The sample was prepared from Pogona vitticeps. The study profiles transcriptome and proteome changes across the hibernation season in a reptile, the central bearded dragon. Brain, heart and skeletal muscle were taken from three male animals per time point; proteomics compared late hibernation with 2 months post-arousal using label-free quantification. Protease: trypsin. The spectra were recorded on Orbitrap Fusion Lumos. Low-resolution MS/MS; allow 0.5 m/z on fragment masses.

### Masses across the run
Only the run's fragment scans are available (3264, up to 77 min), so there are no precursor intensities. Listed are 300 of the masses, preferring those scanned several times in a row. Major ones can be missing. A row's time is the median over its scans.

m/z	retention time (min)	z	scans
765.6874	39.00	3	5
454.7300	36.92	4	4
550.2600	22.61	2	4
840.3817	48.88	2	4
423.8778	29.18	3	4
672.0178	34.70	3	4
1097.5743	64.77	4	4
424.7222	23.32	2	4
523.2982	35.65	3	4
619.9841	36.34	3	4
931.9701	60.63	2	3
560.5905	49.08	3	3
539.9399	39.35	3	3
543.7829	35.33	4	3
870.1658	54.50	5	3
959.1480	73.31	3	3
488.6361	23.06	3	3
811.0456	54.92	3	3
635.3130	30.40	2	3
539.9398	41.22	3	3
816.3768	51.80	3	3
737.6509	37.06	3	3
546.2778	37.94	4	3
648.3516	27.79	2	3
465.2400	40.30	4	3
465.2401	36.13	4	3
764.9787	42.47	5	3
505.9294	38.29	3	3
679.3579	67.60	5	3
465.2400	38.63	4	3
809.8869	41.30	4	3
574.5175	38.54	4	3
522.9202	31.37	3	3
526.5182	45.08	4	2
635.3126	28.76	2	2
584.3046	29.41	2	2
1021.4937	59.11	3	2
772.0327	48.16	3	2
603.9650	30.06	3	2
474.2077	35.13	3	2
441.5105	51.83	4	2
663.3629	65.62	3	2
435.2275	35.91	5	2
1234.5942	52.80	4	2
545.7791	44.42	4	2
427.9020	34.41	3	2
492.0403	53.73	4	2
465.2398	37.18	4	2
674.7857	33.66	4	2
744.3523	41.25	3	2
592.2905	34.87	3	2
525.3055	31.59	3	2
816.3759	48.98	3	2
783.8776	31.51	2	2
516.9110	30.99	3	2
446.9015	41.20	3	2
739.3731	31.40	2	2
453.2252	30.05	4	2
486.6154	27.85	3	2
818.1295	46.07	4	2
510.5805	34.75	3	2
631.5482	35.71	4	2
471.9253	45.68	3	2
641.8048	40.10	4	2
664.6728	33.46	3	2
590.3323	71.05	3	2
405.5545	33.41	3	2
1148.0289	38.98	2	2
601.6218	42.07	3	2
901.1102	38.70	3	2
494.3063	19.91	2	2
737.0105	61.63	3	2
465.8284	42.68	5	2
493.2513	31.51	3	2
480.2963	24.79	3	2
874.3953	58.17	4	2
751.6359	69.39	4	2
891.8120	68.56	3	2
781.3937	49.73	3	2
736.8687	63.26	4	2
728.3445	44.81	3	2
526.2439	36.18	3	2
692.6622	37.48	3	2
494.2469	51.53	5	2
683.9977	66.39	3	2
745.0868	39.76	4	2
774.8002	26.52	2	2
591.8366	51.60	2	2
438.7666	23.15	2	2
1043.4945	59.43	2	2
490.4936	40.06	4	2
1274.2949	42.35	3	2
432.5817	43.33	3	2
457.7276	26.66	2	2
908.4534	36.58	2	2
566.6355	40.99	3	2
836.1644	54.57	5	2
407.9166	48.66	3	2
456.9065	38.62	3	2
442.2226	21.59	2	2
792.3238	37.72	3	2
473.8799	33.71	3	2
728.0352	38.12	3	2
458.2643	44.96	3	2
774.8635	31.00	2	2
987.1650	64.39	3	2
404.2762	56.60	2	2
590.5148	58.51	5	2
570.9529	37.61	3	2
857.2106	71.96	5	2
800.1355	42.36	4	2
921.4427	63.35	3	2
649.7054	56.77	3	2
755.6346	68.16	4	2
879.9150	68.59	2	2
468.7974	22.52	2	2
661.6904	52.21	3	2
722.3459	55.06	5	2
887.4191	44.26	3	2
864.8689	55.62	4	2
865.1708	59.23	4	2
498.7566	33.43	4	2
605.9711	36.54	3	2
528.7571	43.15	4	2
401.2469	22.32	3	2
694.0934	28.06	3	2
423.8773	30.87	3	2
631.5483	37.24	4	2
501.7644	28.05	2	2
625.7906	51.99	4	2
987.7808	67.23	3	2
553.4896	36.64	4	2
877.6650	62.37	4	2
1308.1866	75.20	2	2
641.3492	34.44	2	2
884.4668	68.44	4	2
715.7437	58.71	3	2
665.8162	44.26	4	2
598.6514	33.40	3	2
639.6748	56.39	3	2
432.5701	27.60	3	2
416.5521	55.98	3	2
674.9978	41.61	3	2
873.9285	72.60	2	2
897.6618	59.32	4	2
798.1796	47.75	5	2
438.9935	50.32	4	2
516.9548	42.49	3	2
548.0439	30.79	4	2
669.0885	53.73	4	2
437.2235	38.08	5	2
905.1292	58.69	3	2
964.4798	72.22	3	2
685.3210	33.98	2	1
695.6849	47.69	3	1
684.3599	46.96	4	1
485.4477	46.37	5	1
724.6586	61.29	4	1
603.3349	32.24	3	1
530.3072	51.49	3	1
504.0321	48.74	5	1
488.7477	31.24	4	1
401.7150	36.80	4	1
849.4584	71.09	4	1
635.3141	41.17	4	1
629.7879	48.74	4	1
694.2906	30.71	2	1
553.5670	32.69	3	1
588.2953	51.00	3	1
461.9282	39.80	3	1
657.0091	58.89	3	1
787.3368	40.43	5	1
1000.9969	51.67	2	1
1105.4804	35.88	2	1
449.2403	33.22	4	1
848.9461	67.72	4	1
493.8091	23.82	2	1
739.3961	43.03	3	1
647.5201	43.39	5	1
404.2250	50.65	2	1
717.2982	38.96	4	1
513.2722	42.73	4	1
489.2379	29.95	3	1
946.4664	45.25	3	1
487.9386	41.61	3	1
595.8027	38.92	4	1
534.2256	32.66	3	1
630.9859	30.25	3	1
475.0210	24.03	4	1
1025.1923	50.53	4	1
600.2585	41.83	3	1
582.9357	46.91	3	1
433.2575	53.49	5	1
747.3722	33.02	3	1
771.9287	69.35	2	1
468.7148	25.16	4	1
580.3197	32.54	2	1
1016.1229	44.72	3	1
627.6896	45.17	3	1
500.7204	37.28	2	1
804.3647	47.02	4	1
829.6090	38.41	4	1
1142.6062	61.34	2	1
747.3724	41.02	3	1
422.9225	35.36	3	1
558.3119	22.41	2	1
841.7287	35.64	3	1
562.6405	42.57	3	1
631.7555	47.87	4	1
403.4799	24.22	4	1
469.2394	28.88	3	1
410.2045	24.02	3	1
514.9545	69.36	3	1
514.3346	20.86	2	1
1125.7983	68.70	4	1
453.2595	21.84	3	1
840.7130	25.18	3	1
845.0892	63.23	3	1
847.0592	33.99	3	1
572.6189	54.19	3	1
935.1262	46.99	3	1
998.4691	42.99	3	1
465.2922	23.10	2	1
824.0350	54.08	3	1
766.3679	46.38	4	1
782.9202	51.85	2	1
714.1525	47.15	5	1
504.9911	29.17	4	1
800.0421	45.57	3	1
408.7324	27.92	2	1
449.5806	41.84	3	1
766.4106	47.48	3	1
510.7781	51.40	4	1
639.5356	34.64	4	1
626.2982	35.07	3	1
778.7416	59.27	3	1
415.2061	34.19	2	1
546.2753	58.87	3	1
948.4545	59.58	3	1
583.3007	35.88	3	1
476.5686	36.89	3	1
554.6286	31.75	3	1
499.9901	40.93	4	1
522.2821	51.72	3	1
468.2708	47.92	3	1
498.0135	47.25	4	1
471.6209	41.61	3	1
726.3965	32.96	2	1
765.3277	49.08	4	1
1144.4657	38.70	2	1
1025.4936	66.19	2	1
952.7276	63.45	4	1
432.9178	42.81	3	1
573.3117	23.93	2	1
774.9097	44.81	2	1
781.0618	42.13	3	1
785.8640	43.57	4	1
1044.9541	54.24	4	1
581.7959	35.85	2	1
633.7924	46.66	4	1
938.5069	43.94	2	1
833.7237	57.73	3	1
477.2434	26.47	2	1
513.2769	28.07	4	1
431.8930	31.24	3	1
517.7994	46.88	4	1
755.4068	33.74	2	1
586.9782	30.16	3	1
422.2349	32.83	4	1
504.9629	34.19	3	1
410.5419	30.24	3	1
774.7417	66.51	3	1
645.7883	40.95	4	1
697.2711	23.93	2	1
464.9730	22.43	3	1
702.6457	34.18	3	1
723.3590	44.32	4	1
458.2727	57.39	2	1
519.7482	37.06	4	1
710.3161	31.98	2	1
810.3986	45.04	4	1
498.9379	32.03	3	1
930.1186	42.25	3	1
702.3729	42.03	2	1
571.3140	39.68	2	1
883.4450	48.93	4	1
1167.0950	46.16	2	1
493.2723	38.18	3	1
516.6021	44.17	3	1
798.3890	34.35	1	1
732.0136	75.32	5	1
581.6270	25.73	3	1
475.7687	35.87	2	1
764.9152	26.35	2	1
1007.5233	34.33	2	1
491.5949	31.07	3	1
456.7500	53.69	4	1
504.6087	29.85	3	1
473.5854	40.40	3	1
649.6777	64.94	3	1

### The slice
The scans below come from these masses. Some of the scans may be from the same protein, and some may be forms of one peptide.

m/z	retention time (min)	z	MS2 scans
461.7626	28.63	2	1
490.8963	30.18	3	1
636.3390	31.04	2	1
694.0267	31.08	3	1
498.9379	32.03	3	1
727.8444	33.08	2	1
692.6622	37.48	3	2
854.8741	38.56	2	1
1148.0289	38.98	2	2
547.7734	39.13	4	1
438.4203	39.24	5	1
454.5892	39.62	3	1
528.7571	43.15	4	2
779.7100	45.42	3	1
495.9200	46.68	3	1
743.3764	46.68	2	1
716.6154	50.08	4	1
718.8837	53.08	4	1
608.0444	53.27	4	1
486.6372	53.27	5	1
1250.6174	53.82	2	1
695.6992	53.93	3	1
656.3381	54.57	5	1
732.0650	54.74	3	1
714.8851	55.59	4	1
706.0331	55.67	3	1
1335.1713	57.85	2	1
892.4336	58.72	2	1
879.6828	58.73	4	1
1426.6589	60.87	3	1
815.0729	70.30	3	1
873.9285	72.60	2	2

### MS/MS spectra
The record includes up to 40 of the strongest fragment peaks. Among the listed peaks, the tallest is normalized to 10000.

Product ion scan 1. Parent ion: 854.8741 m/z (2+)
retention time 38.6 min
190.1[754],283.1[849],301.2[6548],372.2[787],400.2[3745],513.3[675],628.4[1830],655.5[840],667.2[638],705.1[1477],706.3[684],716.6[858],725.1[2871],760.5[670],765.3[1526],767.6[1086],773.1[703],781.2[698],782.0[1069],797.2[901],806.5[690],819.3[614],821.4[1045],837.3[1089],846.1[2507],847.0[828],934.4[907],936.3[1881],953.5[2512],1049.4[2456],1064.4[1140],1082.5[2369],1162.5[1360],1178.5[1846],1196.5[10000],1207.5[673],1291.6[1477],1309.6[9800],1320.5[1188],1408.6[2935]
Proposed peptide: DGQVINETSHHDDLE
Est. probability: 0.99
Competing matches: none
Peaks accounted for: {"y10+": 1196.5, "y11+": 1309.6, "b3+": 301.2, "b4+": 400.2, "y12+": 1408.6, "b13++": 725.1, "y8+": 953.5, "parent-H2O++": 846.1, "y9+": 1082.5, "y10-H2O+": 1178.5, "y5+": 628.4, "y6+": 765.3, "y12++": 705.1, "y11-H2O+": 1291.6, "y9-H2O+ or b10-NH3+": 1064.4, "b3-H2O+": 283.1, "y11++": 655.5, "a4+": 372.2, "b14++": 781.2, "b5+": 513.3, "b12++": 667.2}

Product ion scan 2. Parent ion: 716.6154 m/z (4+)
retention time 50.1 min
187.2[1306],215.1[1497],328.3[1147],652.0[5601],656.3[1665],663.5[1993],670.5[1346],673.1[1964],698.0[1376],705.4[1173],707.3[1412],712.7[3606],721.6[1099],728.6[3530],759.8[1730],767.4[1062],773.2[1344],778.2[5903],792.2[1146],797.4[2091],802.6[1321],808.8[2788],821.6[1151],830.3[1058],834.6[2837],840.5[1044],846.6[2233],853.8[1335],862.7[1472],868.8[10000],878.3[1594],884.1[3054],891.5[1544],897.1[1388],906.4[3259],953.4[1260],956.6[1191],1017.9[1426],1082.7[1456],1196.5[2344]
Against scan 1, this peptide measures about 1154.70 Da heavier. Shared peaks include scan 1's y8+, y9+ and y10+.
Proposed peptide: TLLIKTVETRDGQVINETSHHDDLE
Est. probability: 0.99
Competing matches: none
Peaks accounted for: {"b23+++": 868.8, "b14++": 778.2, "b13++": 728.6, "b24+++": 906.4, "y23+++": 884.1, "b15++": 834.6, "y21+++": 808.8, "y10+": 1196.5, "y14++": 797.4, "y13-H2O++ or y20-H2O+++": 759.8, "b16++": 891.5, "b2+": 215.1, "y9+": 1082.7, "b6+": 670.5, "a2+": 187.2, "y8+": 953.4, "b3+": 328.3, "b22+++": 830.3}

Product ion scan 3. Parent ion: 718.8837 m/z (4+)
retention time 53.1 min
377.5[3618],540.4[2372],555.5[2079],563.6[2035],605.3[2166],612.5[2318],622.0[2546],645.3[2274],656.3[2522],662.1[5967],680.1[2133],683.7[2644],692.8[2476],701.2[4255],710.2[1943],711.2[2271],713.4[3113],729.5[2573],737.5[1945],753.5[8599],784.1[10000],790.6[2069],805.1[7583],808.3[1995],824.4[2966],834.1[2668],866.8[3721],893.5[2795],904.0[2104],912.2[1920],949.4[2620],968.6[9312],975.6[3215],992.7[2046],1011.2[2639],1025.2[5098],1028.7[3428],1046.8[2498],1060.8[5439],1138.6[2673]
Proposed peptide: TYEIRRFSTPAPM[Oxidation]PASGGLAPTVLAPR
Est. probability: 0.90
Competing matches: none
Peaks accounted for: {"b13++": 784.1, "b18++": 968.6, "y7+": 753.5, "b11++": 662.1, "b20++": 1060.8, "b19++": 1025.2, "y7++": 377.5, "y8+": 824.4, "y12+": 1138.6, "b19+++": 683.7, "b7-NH3+": 949.4, "y6+": 656.3, "y13++": 605.3, "y5+ or b14+++": 555.5, "y22+++": 737.5, "b12++": 710.2}

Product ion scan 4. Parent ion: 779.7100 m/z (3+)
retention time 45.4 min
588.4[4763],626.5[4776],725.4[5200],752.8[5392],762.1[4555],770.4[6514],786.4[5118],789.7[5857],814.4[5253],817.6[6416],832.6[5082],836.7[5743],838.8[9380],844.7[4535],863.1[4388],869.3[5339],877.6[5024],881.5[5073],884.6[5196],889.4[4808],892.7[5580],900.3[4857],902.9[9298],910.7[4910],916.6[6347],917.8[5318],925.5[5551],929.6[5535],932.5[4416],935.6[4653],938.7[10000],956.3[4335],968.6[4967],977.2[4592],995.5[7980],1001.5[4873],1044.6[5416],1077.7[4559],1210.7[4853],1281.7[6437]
Proposed peptide: ALYNAEC[Carbamidomethyl]QETIQVTKPC[Carbamidomethyl]SPK
Est. probability: 0.90
Competing matches: none
Peaks accounted for: {"y16++": 938.7, "y14++": 838.8, "y15++": 902.9, "y17++": 995.5, "y7+": 817.6, "y8+": 916.6, "y9+": 1044.6, "y5+": 588.4}

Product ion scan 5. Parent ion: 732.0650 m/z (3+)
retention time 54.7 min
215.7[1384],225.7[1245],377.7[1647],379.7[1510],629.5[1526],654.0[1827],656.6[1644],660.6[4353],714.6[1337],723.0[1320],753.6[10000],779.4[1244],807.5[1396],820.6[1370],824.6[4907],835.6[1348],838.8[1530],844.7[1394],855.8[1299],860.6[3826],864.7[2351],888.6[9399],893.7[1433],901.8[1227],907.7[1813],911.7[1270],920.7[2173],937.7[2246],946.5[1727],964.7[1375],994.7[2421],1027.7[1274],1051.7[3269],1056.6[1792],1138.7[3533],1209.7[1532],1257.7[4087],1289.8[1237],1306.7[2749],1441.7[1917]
Against scan 3, this peptide measures about 678.33 Da lighter. The peaks in common include scan 3's y6+, y7+, y8+ and y12+. Moved by the same mass, divided by the ion's charge: that scan's b18++ to 629.5 (b13++ here).
Proposed peptide: RFSTPAPMPASGGLAPTVLAPR
Est. probability: 0.99
Competing matches: none
Peaks accounted for: {"y7+": 753.6, "b8+": 888.6, "y8+": 824.6, "b6+": 660.6, "b13+": 1257.7, "y12+": 1138.7, "y11+": 1051.7, "y14+": 1306.7, "y10+": 994.7, "y9+": 937.7, "y9-NH3+": 920.7, "b15+": 1441.7, "y14++": 654.0, "b10+": 1056.6, "y20++": 946.5, "y6+": 656.6, "y13+": 1209.7, "b13++": 629.5, "b7++": 379.7, "y19-H2O++": 893.7, "y8-NH3+": 807.5, "b17++": 820.6, "y14-NH3+": 1289.8}

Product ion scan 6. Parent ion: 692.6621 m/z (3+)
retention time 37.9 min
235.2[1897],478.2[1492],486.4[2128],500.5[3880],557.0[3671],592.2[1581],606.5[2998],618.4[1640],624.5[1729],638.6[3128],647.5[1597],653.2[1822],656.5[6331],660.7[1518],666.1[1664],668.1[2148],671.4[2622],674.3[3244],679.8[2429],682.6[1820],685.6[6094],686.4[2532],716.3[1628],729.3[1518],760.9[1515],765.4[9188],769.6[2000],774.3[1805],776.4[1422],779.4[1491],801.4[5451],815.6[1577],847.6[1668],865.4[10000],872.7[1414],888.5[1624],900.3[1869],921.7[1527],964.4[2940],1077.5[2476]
Proposed peptide: YAGTKEDPHLVPSTEEM[Oxidation]R
Est. probability: 0.90
Competing matches: none
Peaks accounted for: {"y7+": 865.4, "b7+": 765.4, "y11++": 656.5, "b9++": 500.5, "b10++": 557.0, "y17+++": 638.6, "b11++": 606.5, "y8+": 964.4, "y9+": 1077.5, "y13-H2O++": 769.6, "b2+": 235.2, "y11-H2O++": 647.5, "y16++": 921.7}

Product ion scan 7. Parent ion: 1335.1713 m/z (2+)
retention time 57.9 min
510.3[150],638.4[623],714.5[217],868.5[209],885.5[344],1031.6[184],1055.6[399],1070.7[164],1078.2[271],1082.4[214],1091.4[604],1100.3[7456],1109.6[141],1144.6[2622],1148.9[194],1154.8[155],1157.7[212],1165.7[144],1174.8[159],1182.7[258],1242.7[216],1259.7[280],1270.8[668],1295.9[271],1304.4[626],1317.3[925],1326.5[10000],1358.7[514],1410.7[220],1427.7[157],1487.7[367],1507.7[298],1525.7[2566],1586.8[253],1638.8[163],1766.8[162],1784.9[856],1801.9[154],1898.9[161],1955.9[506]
Proposed peptide: EILDSRGNPTVEVDLYTEKGMFR
Est. probability: 0.99
Competing matches: none
Peaks accounted for: {"parent-H2O++": 1326.5, "y19++": 1100.3, "y9+": 1144.6, "b14+": 1525.7, "y15+ or b16-NH3+": 1784.9, "y22++": 1270.8, "y5+": 638.4, "y11+": 1358.7, "y17+": 1955.9, "a10+": 1055.6, "y12+": 1487.7, "b8+": 885.5, "b14-H2O+": 1507.7, "y10+": 1259.7, "b11+": 1182.7, "y13+": 1586.8, "b13+": 1410.7, "b6+": 714.5, "y10-NH3+": 1242.7, "y20++": 1157.7, "y8+": 1031.6, "b15+": 1638.8, "y16+": 1898.9, "b16+": 1801.9, "y4+": 510.3}

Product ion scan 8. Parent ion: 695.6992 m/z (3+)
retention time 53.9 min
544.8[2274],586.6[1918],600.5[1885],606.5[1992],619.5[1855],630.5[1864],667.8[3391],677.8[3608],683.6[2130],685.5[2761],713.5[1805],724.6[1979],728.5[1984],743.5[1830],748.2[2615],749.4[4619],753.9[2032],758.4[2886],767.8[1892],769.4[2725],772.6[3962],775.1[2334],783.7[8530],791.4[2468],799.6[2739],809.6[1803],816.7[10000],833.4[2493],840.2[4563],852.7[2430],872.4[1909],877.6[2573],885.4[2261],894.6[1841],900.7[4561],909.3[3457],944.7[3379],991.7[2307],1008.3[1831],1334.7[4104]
Proposed peptide: TPSPAPSLPSSWKYSPNIR
Est. probability: 0.98
Competing matches: none
Peaks accounted for: {"y14++": 816.7, "y6+": 749.4, "y16++": 900.7, "y11+": 1334.7, "y11++": 667.8, "y7+": 877.6, "b16-H2O++": 833.4, "y14+++": 544.8, "y12++": 724.6, "y13++": 767.8, "y10++": 619.5}

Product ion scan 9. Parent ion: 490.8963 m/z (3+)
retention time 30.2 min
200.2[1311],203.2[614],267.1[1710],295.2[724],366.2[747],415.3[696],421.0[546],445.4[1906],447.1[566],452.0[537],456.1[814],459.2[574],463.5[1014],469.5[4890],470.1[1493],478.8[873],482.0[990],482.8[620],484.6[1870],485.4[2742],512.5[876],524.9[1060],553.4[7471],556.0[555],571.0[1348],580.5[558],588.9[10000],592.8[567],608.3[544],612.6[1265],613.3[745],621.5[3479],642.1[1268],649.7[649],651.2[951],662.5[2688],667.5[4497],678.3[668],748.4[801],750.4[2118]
Proposed peptide: M[Oxidation]FAGGSRPSTGGSSR
Est. probability: 0.99
Competing matches: none
Peaks accounted for: {"y13++": 588.9, "y12++": 553.4, "y14++": 662.5, "a2+": 267.1, "y5+": 463.5, "y7+": 651.2, "y8+": 748.4, "b3+": 366.2, "b2+": 295.2}

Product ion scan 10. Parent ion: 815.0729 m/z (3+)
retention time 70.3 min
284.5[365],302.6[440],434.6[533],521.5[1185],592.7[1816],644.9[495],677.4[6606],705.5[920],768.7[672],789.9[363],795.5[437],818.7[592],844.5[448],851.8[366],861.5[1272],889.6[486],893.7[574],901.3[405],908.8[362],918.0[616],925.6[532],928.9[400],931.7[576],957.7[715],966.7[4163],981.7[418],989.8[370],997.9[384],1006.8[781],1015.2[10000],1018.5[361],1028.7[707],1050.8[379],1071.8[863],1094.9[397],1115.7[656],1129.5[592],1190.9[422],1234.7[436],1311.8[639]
Proposed peptide: EGDLPPLWWDYVTRSRENPI
Est. probability: 0.99
Competing matches: none
Peaks accounted for: {"y16++": 1015.2, "y16+++": 677.4, "y15++": 966.7, "y13++": 861.5, "y17++ or y9+": 1071.8, "y12++": 768.7, "y14++": 918.0, "y10+": 1234.7}

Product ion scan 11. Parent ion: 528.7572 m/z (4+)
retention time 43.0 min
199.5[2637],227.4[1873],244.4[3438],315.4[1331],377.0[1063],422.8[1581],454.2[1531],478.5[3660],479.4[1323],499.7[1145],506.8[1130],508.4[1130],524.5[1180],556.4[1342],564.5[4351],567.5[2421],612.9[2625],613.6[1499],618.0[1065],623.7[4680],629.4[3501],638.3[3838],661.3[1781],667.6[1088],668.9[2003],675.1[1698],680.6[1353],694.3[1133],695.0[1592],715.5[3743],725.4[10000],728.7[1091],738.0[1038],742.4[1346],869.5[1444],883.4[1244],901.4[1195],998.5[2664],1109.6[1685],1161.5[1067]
Proposed peptide: ILEADKRGEDPYSC[Carbamidomethyl]YAPK
Est. probability: 0.99
Competing matches: none
Peaks accounted for: {"y6+": 725.4, "b10++": 564.5, "y5+": 638.3, "y4+": 478.5, "y2+": 244.4, "a2+": 199.5, "b11++": 612.9, "b2+": 227.4, "y3+": 315.4, "y4+ iso1": 479.4, "b9++": 506.8, "b10+++": 377.0, "b13++": 738.0}

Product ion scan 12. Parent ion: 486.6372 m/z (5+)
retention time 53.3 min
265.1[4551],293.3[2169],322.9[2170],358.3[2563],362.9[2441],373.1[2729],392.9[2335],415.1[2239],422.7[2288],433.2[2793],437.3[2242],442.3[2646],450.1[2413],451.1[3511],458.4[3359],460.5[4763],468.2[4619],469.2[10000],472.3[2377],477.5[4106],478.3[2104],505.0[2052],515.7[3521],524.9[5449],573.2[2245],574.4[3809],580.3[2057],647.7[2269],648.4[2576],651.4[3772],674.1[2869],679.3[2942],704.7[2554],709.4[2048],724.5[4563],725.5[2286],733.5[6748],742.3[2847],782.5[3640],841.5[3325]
Proposed peptide: YETGDKNGVGNFVEHMAFKGTK
Est. probability: 0.99
Competing matches: none
Peaks accounted for: {"y13++": 733.5, "y9++": 524.9, "y8++": 460.5, "a2+": 265.1, "y10++": 574.4, "y6+": 651.4, "y7+": 782.5, "b4+": 451.1, "y11++": 647.7, "b2+": 293.3, "y5+": 580.3}

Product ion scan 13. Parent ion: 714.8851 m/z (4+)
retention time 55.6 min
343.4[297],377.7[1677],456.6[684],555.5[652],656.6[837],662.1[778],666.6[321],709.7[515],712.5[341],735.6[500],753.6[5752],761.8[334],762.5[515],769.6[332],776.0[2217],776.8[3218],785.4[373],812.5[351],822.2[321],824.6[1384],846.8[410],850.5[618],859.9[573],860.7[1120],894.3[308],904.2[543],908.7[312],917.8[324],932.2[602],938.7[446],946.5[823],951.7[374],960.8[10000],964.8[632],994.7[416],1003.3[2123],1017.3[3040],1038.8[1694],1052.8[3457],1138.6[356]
Relative to scan 3, this peptide measures about 15.99 Da lighter. Recurring here: that scan's b11++, y6+, y7+, y7++ and y8+. Moved by the same mass, divided by the ion's charge: scan 3's b13++ to 776.0, b18++ to 960.8, b19++ to 1017.3, b20++ to 1052.8.
Proposed peptide: TYEIRRFSTPAPMPASGGLAPTVLAPR
Est. probability: 0.99
Competing matches: none
Peaks accounted for: {"b18++": 960.8, "y7+": 753.6, "b20++": 1052.8, "b19++": 1017.3, "b13++": 776.0, "y7++": 377.7, "y8+": 824.6, "y6+": 656.6, "y20++": 946.5, "b11++": 662.1, "y4+": 456.6, "y5+": 555.5, "b17++": 932.2, "y7-H2O+": 735.6, "y10+": 994.7, "b18-H2O++": 951.7, "y3+": 343.4}

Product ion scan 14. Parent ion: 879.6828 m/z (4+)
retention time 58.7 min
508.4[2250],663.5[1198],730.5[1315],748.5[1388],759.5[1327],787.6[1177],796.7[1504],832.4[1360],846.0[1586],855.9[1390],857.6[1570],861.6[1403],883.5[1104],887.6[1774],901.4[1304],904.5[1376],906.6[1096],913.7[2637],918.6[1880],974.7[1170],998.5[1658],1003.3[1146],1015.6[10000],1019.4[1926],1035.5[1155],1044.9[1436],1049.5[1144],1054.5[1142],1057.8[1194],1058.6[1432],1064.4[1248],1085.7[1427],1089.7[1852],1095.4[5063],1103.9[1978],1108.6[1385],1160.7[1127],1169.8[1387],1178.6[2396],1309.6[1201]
Proposed peptide: LVPRHELSSPVTSDEEYLSPLEEFPDSSTPR selected as M+2
Est. probability: 0.60
Competing matches: another sequence or form, 0.40
Peaks accounted for: {"y29-H2O+++": 1095.4, "y17++": 998.5, "y7+": 759.5, "y9+": 1035.5, "y8+": 906.6}

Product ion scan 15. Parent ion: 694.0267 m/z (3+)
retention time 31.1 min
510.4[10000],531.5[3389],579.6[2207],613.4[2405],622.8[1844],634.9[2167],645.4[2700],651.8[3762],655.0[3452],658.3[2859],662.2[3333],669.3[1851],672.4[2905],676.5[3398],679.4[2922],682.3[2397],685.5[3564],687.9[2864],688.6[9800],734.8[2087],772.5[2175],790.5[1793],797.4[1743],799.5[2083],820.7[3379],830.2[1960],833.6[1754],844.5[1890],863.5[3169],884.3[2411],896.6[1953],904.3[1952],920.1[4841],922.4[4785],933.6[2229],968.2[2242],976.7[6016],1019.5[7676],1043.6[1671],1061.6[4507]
Proposed peptide: unidentified

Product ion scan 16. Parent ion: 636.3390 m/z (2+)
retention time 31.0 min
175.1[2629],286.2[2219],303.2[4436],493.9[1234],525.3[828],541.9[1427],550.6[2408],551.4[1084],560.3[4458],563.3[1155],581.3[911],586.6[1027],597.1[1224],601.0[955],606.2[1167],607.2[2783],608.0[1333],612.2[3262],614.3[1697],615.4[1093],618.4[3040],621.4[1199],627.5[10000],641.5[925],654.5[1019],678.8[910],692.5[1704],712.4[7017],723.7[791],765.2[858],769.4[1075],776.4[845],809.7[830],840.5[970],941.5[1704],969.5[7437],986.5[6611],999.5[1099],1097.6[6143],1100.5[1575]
Proposed peptide: [Acetyl]-SRPLTDQEKR
Est. probability: 0.99
Competing matches: none
Peaks accounted for: {"parent-H2O++": 627.5, "b8+": 969.5, "b6+": 712.4, "y8+": 986.5, "b9+": 1097.6, "y4+": 560.3, "y2+": 303.2, "y1+": 175.1, "b2+": 286.2, "a8+": 941.5, "y8++": 493.9, "b7+": 840.5, "y6+": 776.4}

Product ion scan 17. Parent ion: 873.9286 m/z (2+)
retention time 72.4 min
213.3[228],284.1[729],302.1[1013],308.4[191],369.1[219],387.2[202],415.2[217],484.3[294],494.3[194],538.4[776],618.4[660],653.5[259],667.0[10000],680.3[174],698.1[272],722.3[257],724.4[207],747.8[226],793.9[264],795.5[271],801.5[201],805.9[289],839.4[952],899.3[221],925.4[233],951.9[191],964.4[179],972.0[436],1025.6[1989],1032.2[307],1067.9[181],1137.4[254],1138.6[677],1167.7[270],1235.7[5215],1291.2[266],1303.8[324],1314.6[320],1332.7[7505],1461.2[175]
Compared with scan 10, this peptide measures about 696.35 Da lighter. Moved by the same mass, divided by the ion's charge: scan 10's y10+ to 538.4 (y4+ here), y15++ to 618.4 (y9++ here), y16++ to 667.0 (y10++ here).
Proposed peptide: EGDLPPLWWDYVTR
Est. probability: 0.99
Competing matches: none
Peaks accounted for: {"y10++": 667.0, "y10+": 1332.7, "y9+": 1235.7, "y7+": 1025.6, "b3+": 302.1, "y6+": 839.4, "y4+": 538.4, "b3-H2O+": 284.1, "y8+": 1138.6, "y9++": 618.4, "y10-H2O+": 1314.6, "a5+": 484.3, "y5+": 653.5, "b7+": 722.3, "b4+": 415.2, "a4+": 387.2, "b5-H2O+": 494.3}

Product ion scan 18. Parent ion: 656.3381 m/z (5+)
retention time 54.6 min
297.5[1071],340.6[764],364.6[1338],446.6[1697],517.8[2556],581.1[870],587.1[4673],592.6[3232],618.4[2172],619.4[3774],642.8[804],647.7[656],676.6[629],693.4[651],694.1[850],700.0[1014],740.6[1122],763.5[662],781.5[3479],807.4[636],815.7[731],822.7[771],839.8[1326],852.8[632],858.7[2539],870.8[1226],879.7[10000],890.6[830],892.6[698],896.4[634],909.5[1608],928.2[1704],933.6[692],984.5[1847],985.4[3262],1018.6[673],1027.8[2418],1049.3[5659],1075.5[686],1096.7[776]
Proposed peptide: HLIPMIGPVEHPVDEDLTTSYMEKAKQAK
Est. probability: 0.90
Competing matches: none
Peaks accounted for: {"y10++ or b5+": 592.6, "y23+++": 858.7, "y18++": 1027.8, "y22+++": 839.8, "b16++": 890.6, "y11++": 642.8, "y9+": 1096.7, "y8+": 933.6, "y18-H2O++": 1018.6, "y12++": 693.4, "y24+++": 896.4}

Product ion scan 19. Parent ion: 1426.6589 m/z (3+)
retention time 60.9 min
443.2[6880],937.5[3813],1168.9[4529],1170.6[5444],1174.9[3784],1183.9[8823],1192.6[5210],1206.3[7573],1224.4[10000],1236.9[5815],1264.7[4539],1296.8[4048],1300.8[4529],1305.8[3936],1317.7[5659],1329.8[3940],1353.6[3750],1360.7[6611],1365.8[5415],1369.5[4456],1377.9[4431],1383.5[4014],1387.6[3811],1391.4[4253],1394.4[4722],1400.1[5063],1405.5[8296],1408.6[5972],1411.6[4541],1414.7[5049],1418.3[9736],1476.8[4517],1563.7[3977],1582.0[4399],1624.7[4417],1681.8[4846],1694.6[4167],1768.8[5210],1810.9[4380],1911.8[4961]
Proposed peptide: HQPYQLNSAMFC[Carbamidomethyl]FGETPSSGAQASTSQTAQQSSLSFTPAK
Est. probability: 0.90
Competing matches: none
Peaks accounted for: {"y24++": 1183.9, "b11+": 1317.7, "b10+": 1170.6, "y13+": 1365.8, "y17+": 1768.8, "b16+": 1911.8, "b14+ or y16+": 1681.8, "y12+": 1264.7, "b13+": 1624.7, "b15+": 1810.9, "y9+": 937.5}

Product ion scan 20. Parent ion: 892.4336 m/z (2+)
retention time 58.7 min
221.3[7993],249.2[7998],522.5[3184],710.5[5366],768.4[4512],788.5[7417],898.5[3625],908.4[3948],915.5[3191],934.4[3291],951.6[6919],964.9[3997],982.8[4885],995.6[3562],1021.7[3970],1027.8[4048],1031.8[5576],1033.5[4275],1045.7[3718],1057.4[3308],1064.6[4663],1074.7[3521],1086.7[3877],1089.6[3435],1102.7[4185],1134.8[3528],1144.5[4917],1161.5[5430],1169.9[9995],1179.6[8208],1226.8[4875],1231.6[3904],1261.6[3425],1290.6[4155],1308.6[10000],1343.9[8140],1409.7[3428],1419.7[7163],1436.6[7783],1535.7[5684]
Proposed peptide: TFVQEDIYHEFVEK
Est. probability: 0.99
Competing matches: none
Peaks accounted for: {"y10+": 1308.6, "y9+": 1179.6, "b2+": 249.2, "a2+": 221.3, "y11+": 1436.6, "y6+": 788.5, "y7+": 951.6, "y12+": 1535.7, "y8+": 1064.6, "y12++": 768.4, "b11+": 1409.7, "y4+": 522.5}

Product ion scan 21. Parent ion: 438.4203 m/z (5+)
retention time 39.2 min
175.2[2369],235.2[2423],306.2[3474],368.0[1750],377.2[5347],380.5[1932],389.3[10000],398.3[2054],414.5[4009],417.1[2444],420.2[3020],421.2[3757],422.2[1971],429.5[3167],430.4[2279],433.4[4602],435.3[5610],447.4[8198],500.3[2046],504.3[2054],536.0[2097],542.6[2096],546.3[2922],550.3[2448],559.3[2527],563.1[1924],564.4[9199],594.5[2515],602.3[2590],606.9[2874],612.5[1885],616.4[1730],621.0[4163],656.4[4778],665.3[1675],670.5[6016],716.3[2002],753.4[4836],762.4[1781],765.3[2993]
Proposed peptide: KYAGTKEDPHLVPSTEEMR
Est. probability: 0.99
Competing matches: none
Peaks accounted for: {"y4+ or b10++": 564.4, "b8++ or b12+++": 447.4, "b12++": 670.5, "y3+": 435.3, "b14-H2O++": 753.4, "b11++": 621.0, "b11+++": 414.5, "y2+": 306.2, "b4+": 420.2, "y4-H2O+": 546.3, "y1+": 175.2, "b15+++": 542.6, "b5-NH3+": 504.3, "b14++": 762.4, "y5+": 665.3}

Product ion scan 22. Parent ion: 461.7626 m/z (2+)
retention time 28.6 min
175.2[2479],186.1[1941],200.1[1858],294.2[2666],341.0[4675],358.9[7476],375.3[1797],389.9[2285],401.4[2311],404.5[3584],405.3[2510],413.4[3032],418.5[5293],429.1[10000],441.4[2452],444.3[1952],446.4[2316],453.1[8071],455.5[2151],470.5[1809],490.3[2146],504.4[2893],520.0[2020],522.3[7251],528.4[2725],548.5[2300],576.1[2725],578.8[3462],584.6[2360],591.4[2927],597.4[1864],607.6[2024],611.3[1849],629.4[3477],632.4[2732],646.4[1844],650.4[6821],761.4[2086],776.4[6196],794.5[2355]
Proposed peptide: SGKKPMFK
Est. probability: 0.99
Competing matches: none
Peaks accounted for: {"parent-H2O++": 453.1, "y4+": 522.3, "y5+": 650.4, "b7+": 776.4, "y7++": 418.5, "b6+": 629.4, "y2+": 294.2, "b4+": 401.4, "y6++": 389.9, "y6-NH3+": 761.4, "b6-H2O+": 611.3}

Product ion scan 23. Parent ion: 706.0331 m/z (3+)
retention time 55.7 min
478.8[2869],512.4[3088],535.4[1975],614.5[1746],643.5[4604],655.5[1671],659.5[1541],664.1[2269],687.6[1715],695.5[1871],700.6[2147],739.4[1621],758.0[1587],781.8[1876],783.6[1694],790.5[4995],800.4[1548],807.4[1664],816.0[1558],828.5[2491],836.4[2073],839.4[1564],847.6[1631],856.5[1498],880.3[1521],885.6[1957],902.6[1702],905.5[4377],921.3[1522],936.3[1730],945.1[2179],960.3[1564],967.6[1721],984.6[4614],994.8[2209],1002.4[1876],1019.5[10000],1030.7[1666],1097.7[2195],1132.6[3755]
Proposed peptide: KVEEKVDGVINDFMTVHR
Est. probability: 0.99
Competing matches: none
Peaks accounted for: {"y8+": 1019.5, "y6+": 790.5, "b9+": 984.6, "y5+": 643.5, "y7+": 905.5, "y9+": 1132.6, "y4+": 512.4, "b7+": 828.5, "b12++": 664.1, "y17++": 994.8, "b10+": 1097.7, "y16++": 945.1, "b8+": 885.6, "b6-H2O+": 695.5, "b5+": 614.5, "y14++": 816.0}

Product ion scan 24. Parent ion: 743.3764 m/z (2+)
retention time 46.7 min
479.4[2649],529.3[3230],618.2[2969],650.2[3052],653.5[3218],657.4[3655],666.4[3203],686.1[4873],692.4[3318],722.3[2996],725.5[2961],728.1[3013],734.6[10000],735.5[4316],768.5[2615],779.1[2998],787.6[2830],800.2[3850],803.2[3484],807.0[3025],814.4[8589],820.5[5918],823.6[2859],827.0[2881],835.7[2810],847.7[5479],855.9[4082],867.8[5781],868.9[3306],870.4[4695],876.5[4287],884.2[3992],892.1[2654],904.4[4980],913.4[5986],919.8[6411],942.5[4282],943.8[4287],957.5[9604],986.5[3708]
Proposed peptide: DAENVHQYLLQR
Est. probability: 0.99
Competing matches: none
Peaks accounted for: {"parent-H2O++": 734.6, "y7+": 957.5, "y6+": 820.5, "y11++": 686.1, "y5+": 692.4, "b5+ or y4+": 529.3, "b6+": 666.4, "y7++ or b8++": 479.4}

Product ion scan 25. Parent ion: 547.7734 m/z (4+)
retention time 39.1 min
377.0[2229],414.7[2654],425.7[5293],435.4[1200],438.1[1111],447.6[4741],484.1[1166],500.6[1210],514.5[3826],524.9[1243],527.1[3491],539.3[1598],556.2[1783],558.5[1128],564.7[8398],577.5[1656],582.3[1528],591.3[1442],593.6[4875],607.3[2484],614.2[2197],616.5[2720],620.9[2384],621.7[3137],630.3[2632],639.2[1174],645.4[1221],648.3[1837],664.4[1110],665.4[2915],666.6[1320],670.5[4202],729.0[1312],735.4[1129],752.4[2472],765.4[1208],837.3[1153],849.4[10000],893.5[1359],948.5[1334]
The same neutral mass as scan 21, at another charge and at about the same time. Shared peaks include scan 21's b11++, b12++, y3+ and y5+.
Proposed peptide: KYAGTKEDPHLVPSTEEMR
Est. probability: 0.90
Competing matches: none
Peaks accounted for: {"y7+": 849.4, "b10++": 564.7, "b12+++ or b8++": 447.6, "b12++": 670.5, "y5+": 665.4, "y6+": 752.4, "b11++": 620.9, "y6++ or b10+++": 377.0, "y11++ or y5-NH3+": 648.3, "b8+": 893.5, "y8+": 948.5, "y3+": 435.4, "y6-NH3+": 735.4}

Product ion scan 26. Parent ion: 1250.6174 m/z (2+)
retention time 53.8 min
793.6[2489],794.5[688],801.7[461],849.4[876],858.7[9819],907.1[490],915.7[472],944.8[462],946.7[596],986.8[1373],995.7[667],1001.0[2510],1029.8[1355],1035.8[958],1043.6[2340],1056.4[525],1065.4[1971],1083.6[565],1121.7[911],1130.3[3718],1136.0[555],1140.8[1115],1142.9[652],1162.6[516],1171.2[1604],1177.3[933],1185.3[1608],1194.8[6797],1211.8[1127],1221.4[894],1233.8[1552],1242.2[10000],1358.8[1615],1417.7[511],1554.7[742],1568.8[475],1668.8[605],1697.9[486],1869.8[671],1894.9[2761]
Proposed peptide: IEEELGDEARFAGHNFRNPSVL
Est. probability: 0.99
Competing matches: none
Peaks accounted for: {"y18++": 1001.0, "y14++": 793.6, "b18++": 1043.6, "y19++": 1065.4, "y12+": 1358.8, "b21++ or y21-H2O++": 1185.3, "b9+ or b17++": 986.8, "y11+": 1211.8, "y10+": 1140.8, "b14+": 1554.7, "b10+": 1142.9, "b15+": 1668.8, "y8+": 946.7, "y9+": 1083.6, "y19-H2O++": 1056.4, "b13+": 1417.7, "y15-NH3+": 1697.9, "y14-NH3+": 1568.8}

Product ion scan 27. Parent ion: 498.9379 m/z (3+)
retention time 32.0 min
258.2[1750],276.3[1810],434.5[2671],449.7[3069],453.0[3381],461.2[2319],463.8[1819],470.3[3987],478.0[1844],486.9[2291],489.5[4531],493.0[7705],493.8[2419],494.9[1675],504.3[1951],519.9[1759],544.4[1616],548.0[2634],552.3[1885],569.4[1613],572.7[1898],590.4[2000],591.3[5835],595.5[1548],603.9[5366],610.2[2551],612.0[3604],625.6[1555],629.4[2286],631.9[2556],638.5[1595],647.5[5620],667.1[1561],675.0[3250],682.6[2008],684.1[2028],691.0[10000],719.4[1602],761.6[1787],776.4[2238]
Proposed peptide: SGKKPMFKSVEEK
Est. probability: 0.99
Competing matches: none
Peaks accounted for: {"parent-H2O+++": 493.0, "y5+": 591.3, "y10++": 612.0, "b8++": 453.0, "b12++": 675.0, "y9++": 548.0, "b6+": 629.4, "b7+": 776.4, "y4+": 504.3, "y2+": 276.3, "y2-H2O+": 258.2, "y6+": 719.4}

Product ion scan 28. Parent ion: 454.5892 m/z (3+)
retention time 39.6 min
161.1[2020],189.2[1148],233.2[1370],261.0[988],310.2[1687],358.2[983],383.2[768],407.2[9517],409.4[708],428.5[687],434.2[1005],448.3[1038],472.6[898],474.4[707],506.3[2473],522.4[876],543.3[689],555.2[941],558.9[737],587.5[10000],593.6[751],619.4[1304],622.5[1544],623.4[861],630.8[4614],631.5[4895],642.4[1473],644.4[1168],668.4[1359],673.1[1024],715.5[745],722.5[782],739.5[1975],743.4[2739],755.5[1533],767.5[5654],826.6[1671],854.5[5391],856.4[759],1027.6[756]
Proposed peptide: TSGARGNVIVPYK
Est. probability: 0.99
Competing matches: none
Peaks accounted for: {"y11++": 587.5, "y3+": 407.2, "y12++": 630.8, "b8+": 743.4, "y4+": 506.3, "a2+": 161.1, "y2+": 310.2, "y5+": 619.4, "b7+": 644.4, "b2+": 189.2, "b9+": 856.4, "a8+": 715.5, "y10++": 558.9}

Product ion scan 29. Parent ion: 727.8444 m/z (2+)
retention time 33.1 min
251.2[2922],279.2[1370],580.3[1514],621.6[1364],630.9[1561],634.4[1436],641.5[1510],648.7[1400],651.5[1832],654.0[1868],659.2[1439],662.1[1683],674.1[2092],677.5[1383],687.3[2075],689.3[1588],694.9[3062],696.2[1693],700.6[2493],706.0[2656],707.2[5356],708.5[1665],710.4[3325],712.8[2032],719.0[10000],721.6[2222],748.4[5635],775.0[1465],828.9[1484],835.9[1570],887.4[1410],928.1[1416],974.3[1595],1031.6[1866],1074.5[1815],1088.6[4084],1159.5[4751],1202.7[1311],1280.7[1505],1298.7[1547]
Relative to scan 9, the neutral mass is about 15.99 Da lighter. Shared peaks include scan 9's y7+ and y8+. Moved by the same mass: that scan's b2+ to 279.2.
Proposed peptide: MFAGGSRPSTGGSSR
Est. probability: 0.90
Competing matches: none
Peaks accounted for: {"parent-H2O++": 719.0, "y8+": 748.4, "b7+": 707.2, "y13-NH3+": 1159.5, "b12-H2O+ or y12-NH3+": 1088.6, "a2+": 251.2, "b11-H2O+ or y11-NH3+": 1031.6, "y7+": 651.5, "b7-H2O+": 689.3, "b14+": 1280.7, "y7-NH3+": 634.4, "y9-NH3+": 887.4, "b2+": 279.2}

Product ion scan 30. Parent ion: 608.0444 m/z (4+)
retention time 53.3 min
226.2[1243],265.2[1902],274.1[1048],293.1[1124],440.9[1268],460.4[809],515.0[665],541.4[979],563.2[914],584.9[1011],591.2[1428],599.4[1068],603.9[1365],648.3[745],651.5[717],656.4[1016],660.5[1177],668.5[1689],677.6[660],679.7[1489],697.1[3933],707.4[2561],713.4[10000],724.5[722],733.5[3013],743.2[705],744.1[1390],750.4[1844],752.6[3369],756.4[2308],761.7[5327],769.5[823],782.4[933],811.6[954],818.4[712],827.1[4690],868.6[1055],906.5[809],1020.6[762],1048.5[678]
Same neutral mass as scan 12, at another charge and at about the same time. Shared peaks include that scan's b2+, y6+, y7+, y8++ and y13++.
Proposed peptide: YETGDKNGVGNFVEHMAFKGTK
Est. probability: 0.99
Competing matches: none
Peaks accounted for: {"y20+++": 713.4, "b21+++": 761.7, "y13++": 733.5, "a2+": 265.2, "y19+++": 679.7, "parent-H2O++++": 603.9, "y18+++ or b18-H2O+++": 660.5, "b2+": 293.1, "y16++": 868.6, "y15+++": 541.4, "y15++": 811.6, "y7+": 782.4, "y5-NH3+": 563.2, "y8++": 460.4, "y11++": 648.3, "y13-H2O++": 724.5, "y6+": 651.5, "y9+": 1048.5}

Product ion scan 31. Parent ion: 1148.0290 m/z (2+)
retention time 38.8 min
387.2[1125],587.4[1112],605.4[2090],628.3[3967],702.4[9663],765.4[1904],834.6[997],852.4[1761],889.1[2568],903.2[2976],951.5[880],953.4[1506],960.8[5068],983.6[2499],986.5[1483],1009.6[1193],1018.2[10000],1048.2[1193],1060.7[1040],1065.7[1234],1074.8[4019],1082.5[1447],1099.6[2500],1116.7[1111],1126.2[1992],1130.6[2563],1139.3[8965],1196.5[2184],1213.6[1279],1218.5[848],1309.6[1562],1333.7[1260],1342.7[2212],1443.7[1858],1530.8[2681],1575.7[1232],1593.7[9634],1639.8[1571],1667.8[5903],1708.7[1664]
Against scan 2, the neutral mass is about 568.39 Da lighter. Recurring here: that scan's y8+, y9+ and y10+.
Proposed peptide: TVETRDGQVINETSHHDDLE
Est. probability: 0.99
Competing matches: none
Peaks accounted for: {"b18++": 1018.2, "b6+": 702.4, "y14+": 1593.7, "parent-H2O++": 1139.3, "b15+": 1667.8, "b17++": 960.8, "b19++": 1074.8, "y5+": 628.3, "b16++": 903.2, "b14+": 1530.8, "b10+": 1099.6, "y17++": 983.6, "b12+": 1342.7, "y10+": 1196.5, "y6+": 765.4, "b13+": 1443.7, "y7+": 852.4, "y15+": 1708.7, "a15+": 1639.8, "y11+": 1309.6, "y8+": 953.4, "b9+": 986.5, "y9+": 1082.5, "b11+": 1213.6, "y14-H2O+": 1575.7, "y18++": 1048.2, "b5+": 587.4, "b15++": 834.6}

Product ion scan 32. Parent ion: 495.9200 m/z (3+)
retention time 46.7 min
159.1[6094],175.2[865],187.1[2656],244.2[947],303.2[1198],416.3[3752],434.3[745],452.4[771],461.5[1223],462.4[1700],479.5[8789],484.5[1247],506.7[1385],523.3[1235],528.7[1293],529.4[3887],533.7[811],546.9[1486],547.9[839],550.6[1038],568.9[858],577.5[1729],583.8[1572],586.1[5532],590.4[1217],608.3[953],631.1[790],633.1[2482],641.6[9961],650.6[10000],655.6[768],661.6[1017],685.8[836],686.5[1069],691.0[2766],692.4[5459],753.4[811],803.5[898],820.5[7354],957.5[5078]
The same neutral mass as scan 24, in a different charge state and at about the same time. Shared peaks include scan 24's y5+, y6+ and y11++.
Proposed peptide: DAENVHQYLLQR
Est. probability: 0.99
Competing matches: none
Peaks accounted for: {"y10++": 650.6, "y7++ or b8++": 479.5, "y6+": 820.5, "a2+": 159.1, "y9++": 586.1, "y5+": 692.4, "y7+ or b8+": 957.5, "y4+": 529.4, "y3+": 416.3, "b2+": 187.1, "y8++": 528.7, "y2+": 303.2, "y6-NH3+": 803.5, "y1+": 175.2, "y11++": 685.8, "y10+++": 434.3}

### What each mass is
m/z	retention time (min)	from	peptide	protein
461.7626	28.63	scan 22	SGKKPMFK	SYNPO2L
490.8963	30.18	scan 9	M[Oxidation]FAGGSRPSTGGSSR	VIM
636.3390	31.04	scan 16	[Acetyl]-SRPLTDQEKR	a variant or close relative of PYGM
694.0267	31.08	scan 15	not assigned	-
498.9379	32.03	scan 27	SGKKPMFKSVEEK	SYNPO2L
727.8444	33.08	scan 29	MFAGGSRPSTGGSSR	VIM
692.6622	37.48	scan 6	YAGTKEDPHLVPSTEEM[Oxidation]R	COX5B
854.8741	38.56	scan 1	DGQVINETSHHDDLE	VIM
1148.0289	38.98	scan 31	TVETRDGQVINETSHHDDLE	VIM
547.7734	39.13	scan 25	KYAGTKEDPHLVPSTEEMR	COX5B
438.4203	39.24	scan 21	KYAGTKEDPHLVPSTEEMR	COX5B
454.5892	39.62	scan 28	TSGARGNVIVPYK	SLC8A1
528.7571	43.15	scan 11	ILEADKRGEDPYSC[Carbamidomethyl]YAPK	COX5B
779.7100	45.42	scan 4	ALYNAEC[Carbamidomethyl]QETIQVTKPC[Carbamidomethyl]SPK	MDK
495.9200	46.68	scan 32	DAENVHQYLLQR	NPEPPS
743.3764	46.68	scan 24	DAENVHQYLLQR	NPEPPS
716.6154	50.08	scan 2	TLLIKTVETRDGQVINETSHHDDLE	VIM
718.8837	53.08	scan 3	TYEIRRFSTPAPM[Oxidation]PASGGLAPTVLAPR	SYNPO2L
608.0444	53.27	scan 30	YETGDKNGVGNFVEHMAFKGTK	UQCRC1
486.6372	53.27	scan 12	YETGDKNGVGNFVEHMAFKGTK	UQCRC1
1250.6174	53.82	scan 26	IEEELGDEARFAGHNFRNPSVL	ENO2
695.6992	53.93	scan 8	TPSPAPSLPSSWKYSPNIR	SYNPO2L
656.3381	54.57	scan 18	HLIPMIGPVEHPVDEDLTTSYMEKAKQAK	SYNPO2L
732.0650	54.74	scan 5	RFSTPAPMPASGGLAPTVLAPR	SYNPO2L
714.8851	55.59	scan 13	TYEIRRFSTPAPMPASGGLAPTVLAPR	SYNPO2L
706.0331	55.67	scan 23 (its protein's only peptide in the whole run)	KVEEKVDGVINDFMTVHR	Phospholipase A2 inhibitor alpha-like protein (A0A6J0UB20) (rests on one peptide)
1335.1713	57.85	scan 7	EILDSRGNPTVEVDLYTEKGMFR	ENO2
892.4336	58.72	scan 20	TFVQEDIYHEFVEK	ALDH2
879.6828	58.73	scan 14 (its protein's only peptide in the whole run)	LVPRHELSSPVTSDEEYLSPLEEFPDSSTPR selected as M+2 (uncertain)	SPEG, if the peptide is right (rests on one peptide)
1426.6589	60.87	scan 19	HQPYQLNSAMFC[Carbamidomethyl]FGETPSSGAQASTSQTAQQSSLSFTPAK	SYNPO2L
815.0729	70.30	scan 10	EGDLPPLWWDYVTRSRENPI	NDUFB9
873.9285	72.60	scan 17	EGDLPPLWWDYVTR	NDUFB9

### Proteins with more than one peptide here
- Scans 1, 2, 9, 29 and 31: 4 peptides of Vimentin (VIM, A0A6J0UNM8). These scans cover residues 14-28 and 439-463 of its 463 residues.
- Scans 3, 5, 8, 13, 18, 19, 22 and 27: 7 peptides of Synaptopodin 2-like protein (SYNPO2L, A0A6J0TH30). These scans cover residues 279-307, 725-737, 848-866, 915-954 and 963-989 of its 1073 residues.
- Scans 6, 11, 21 and 25: 3 peptides of Cytochrome c oxidase subunit 5B, mitochondrial (COX5B, A0ABM5G0W0). These scans cover residues 51-87 of its 129 residues.
- Scans 7 and 26: 2 peptides of Alpha-enolase (ENO2, A0A6J0UNW7). These scans cover residues 10-32 and 413-434 of its 434 residues.
- Scans 10 and 17: 2 peptides of NADH dehydrogenase [ubiquinone] 1 beta subcomplex subunit 9 (NDUFB9, A0A6J0TX65). These scans cover residues 155-174 of its 174 residues.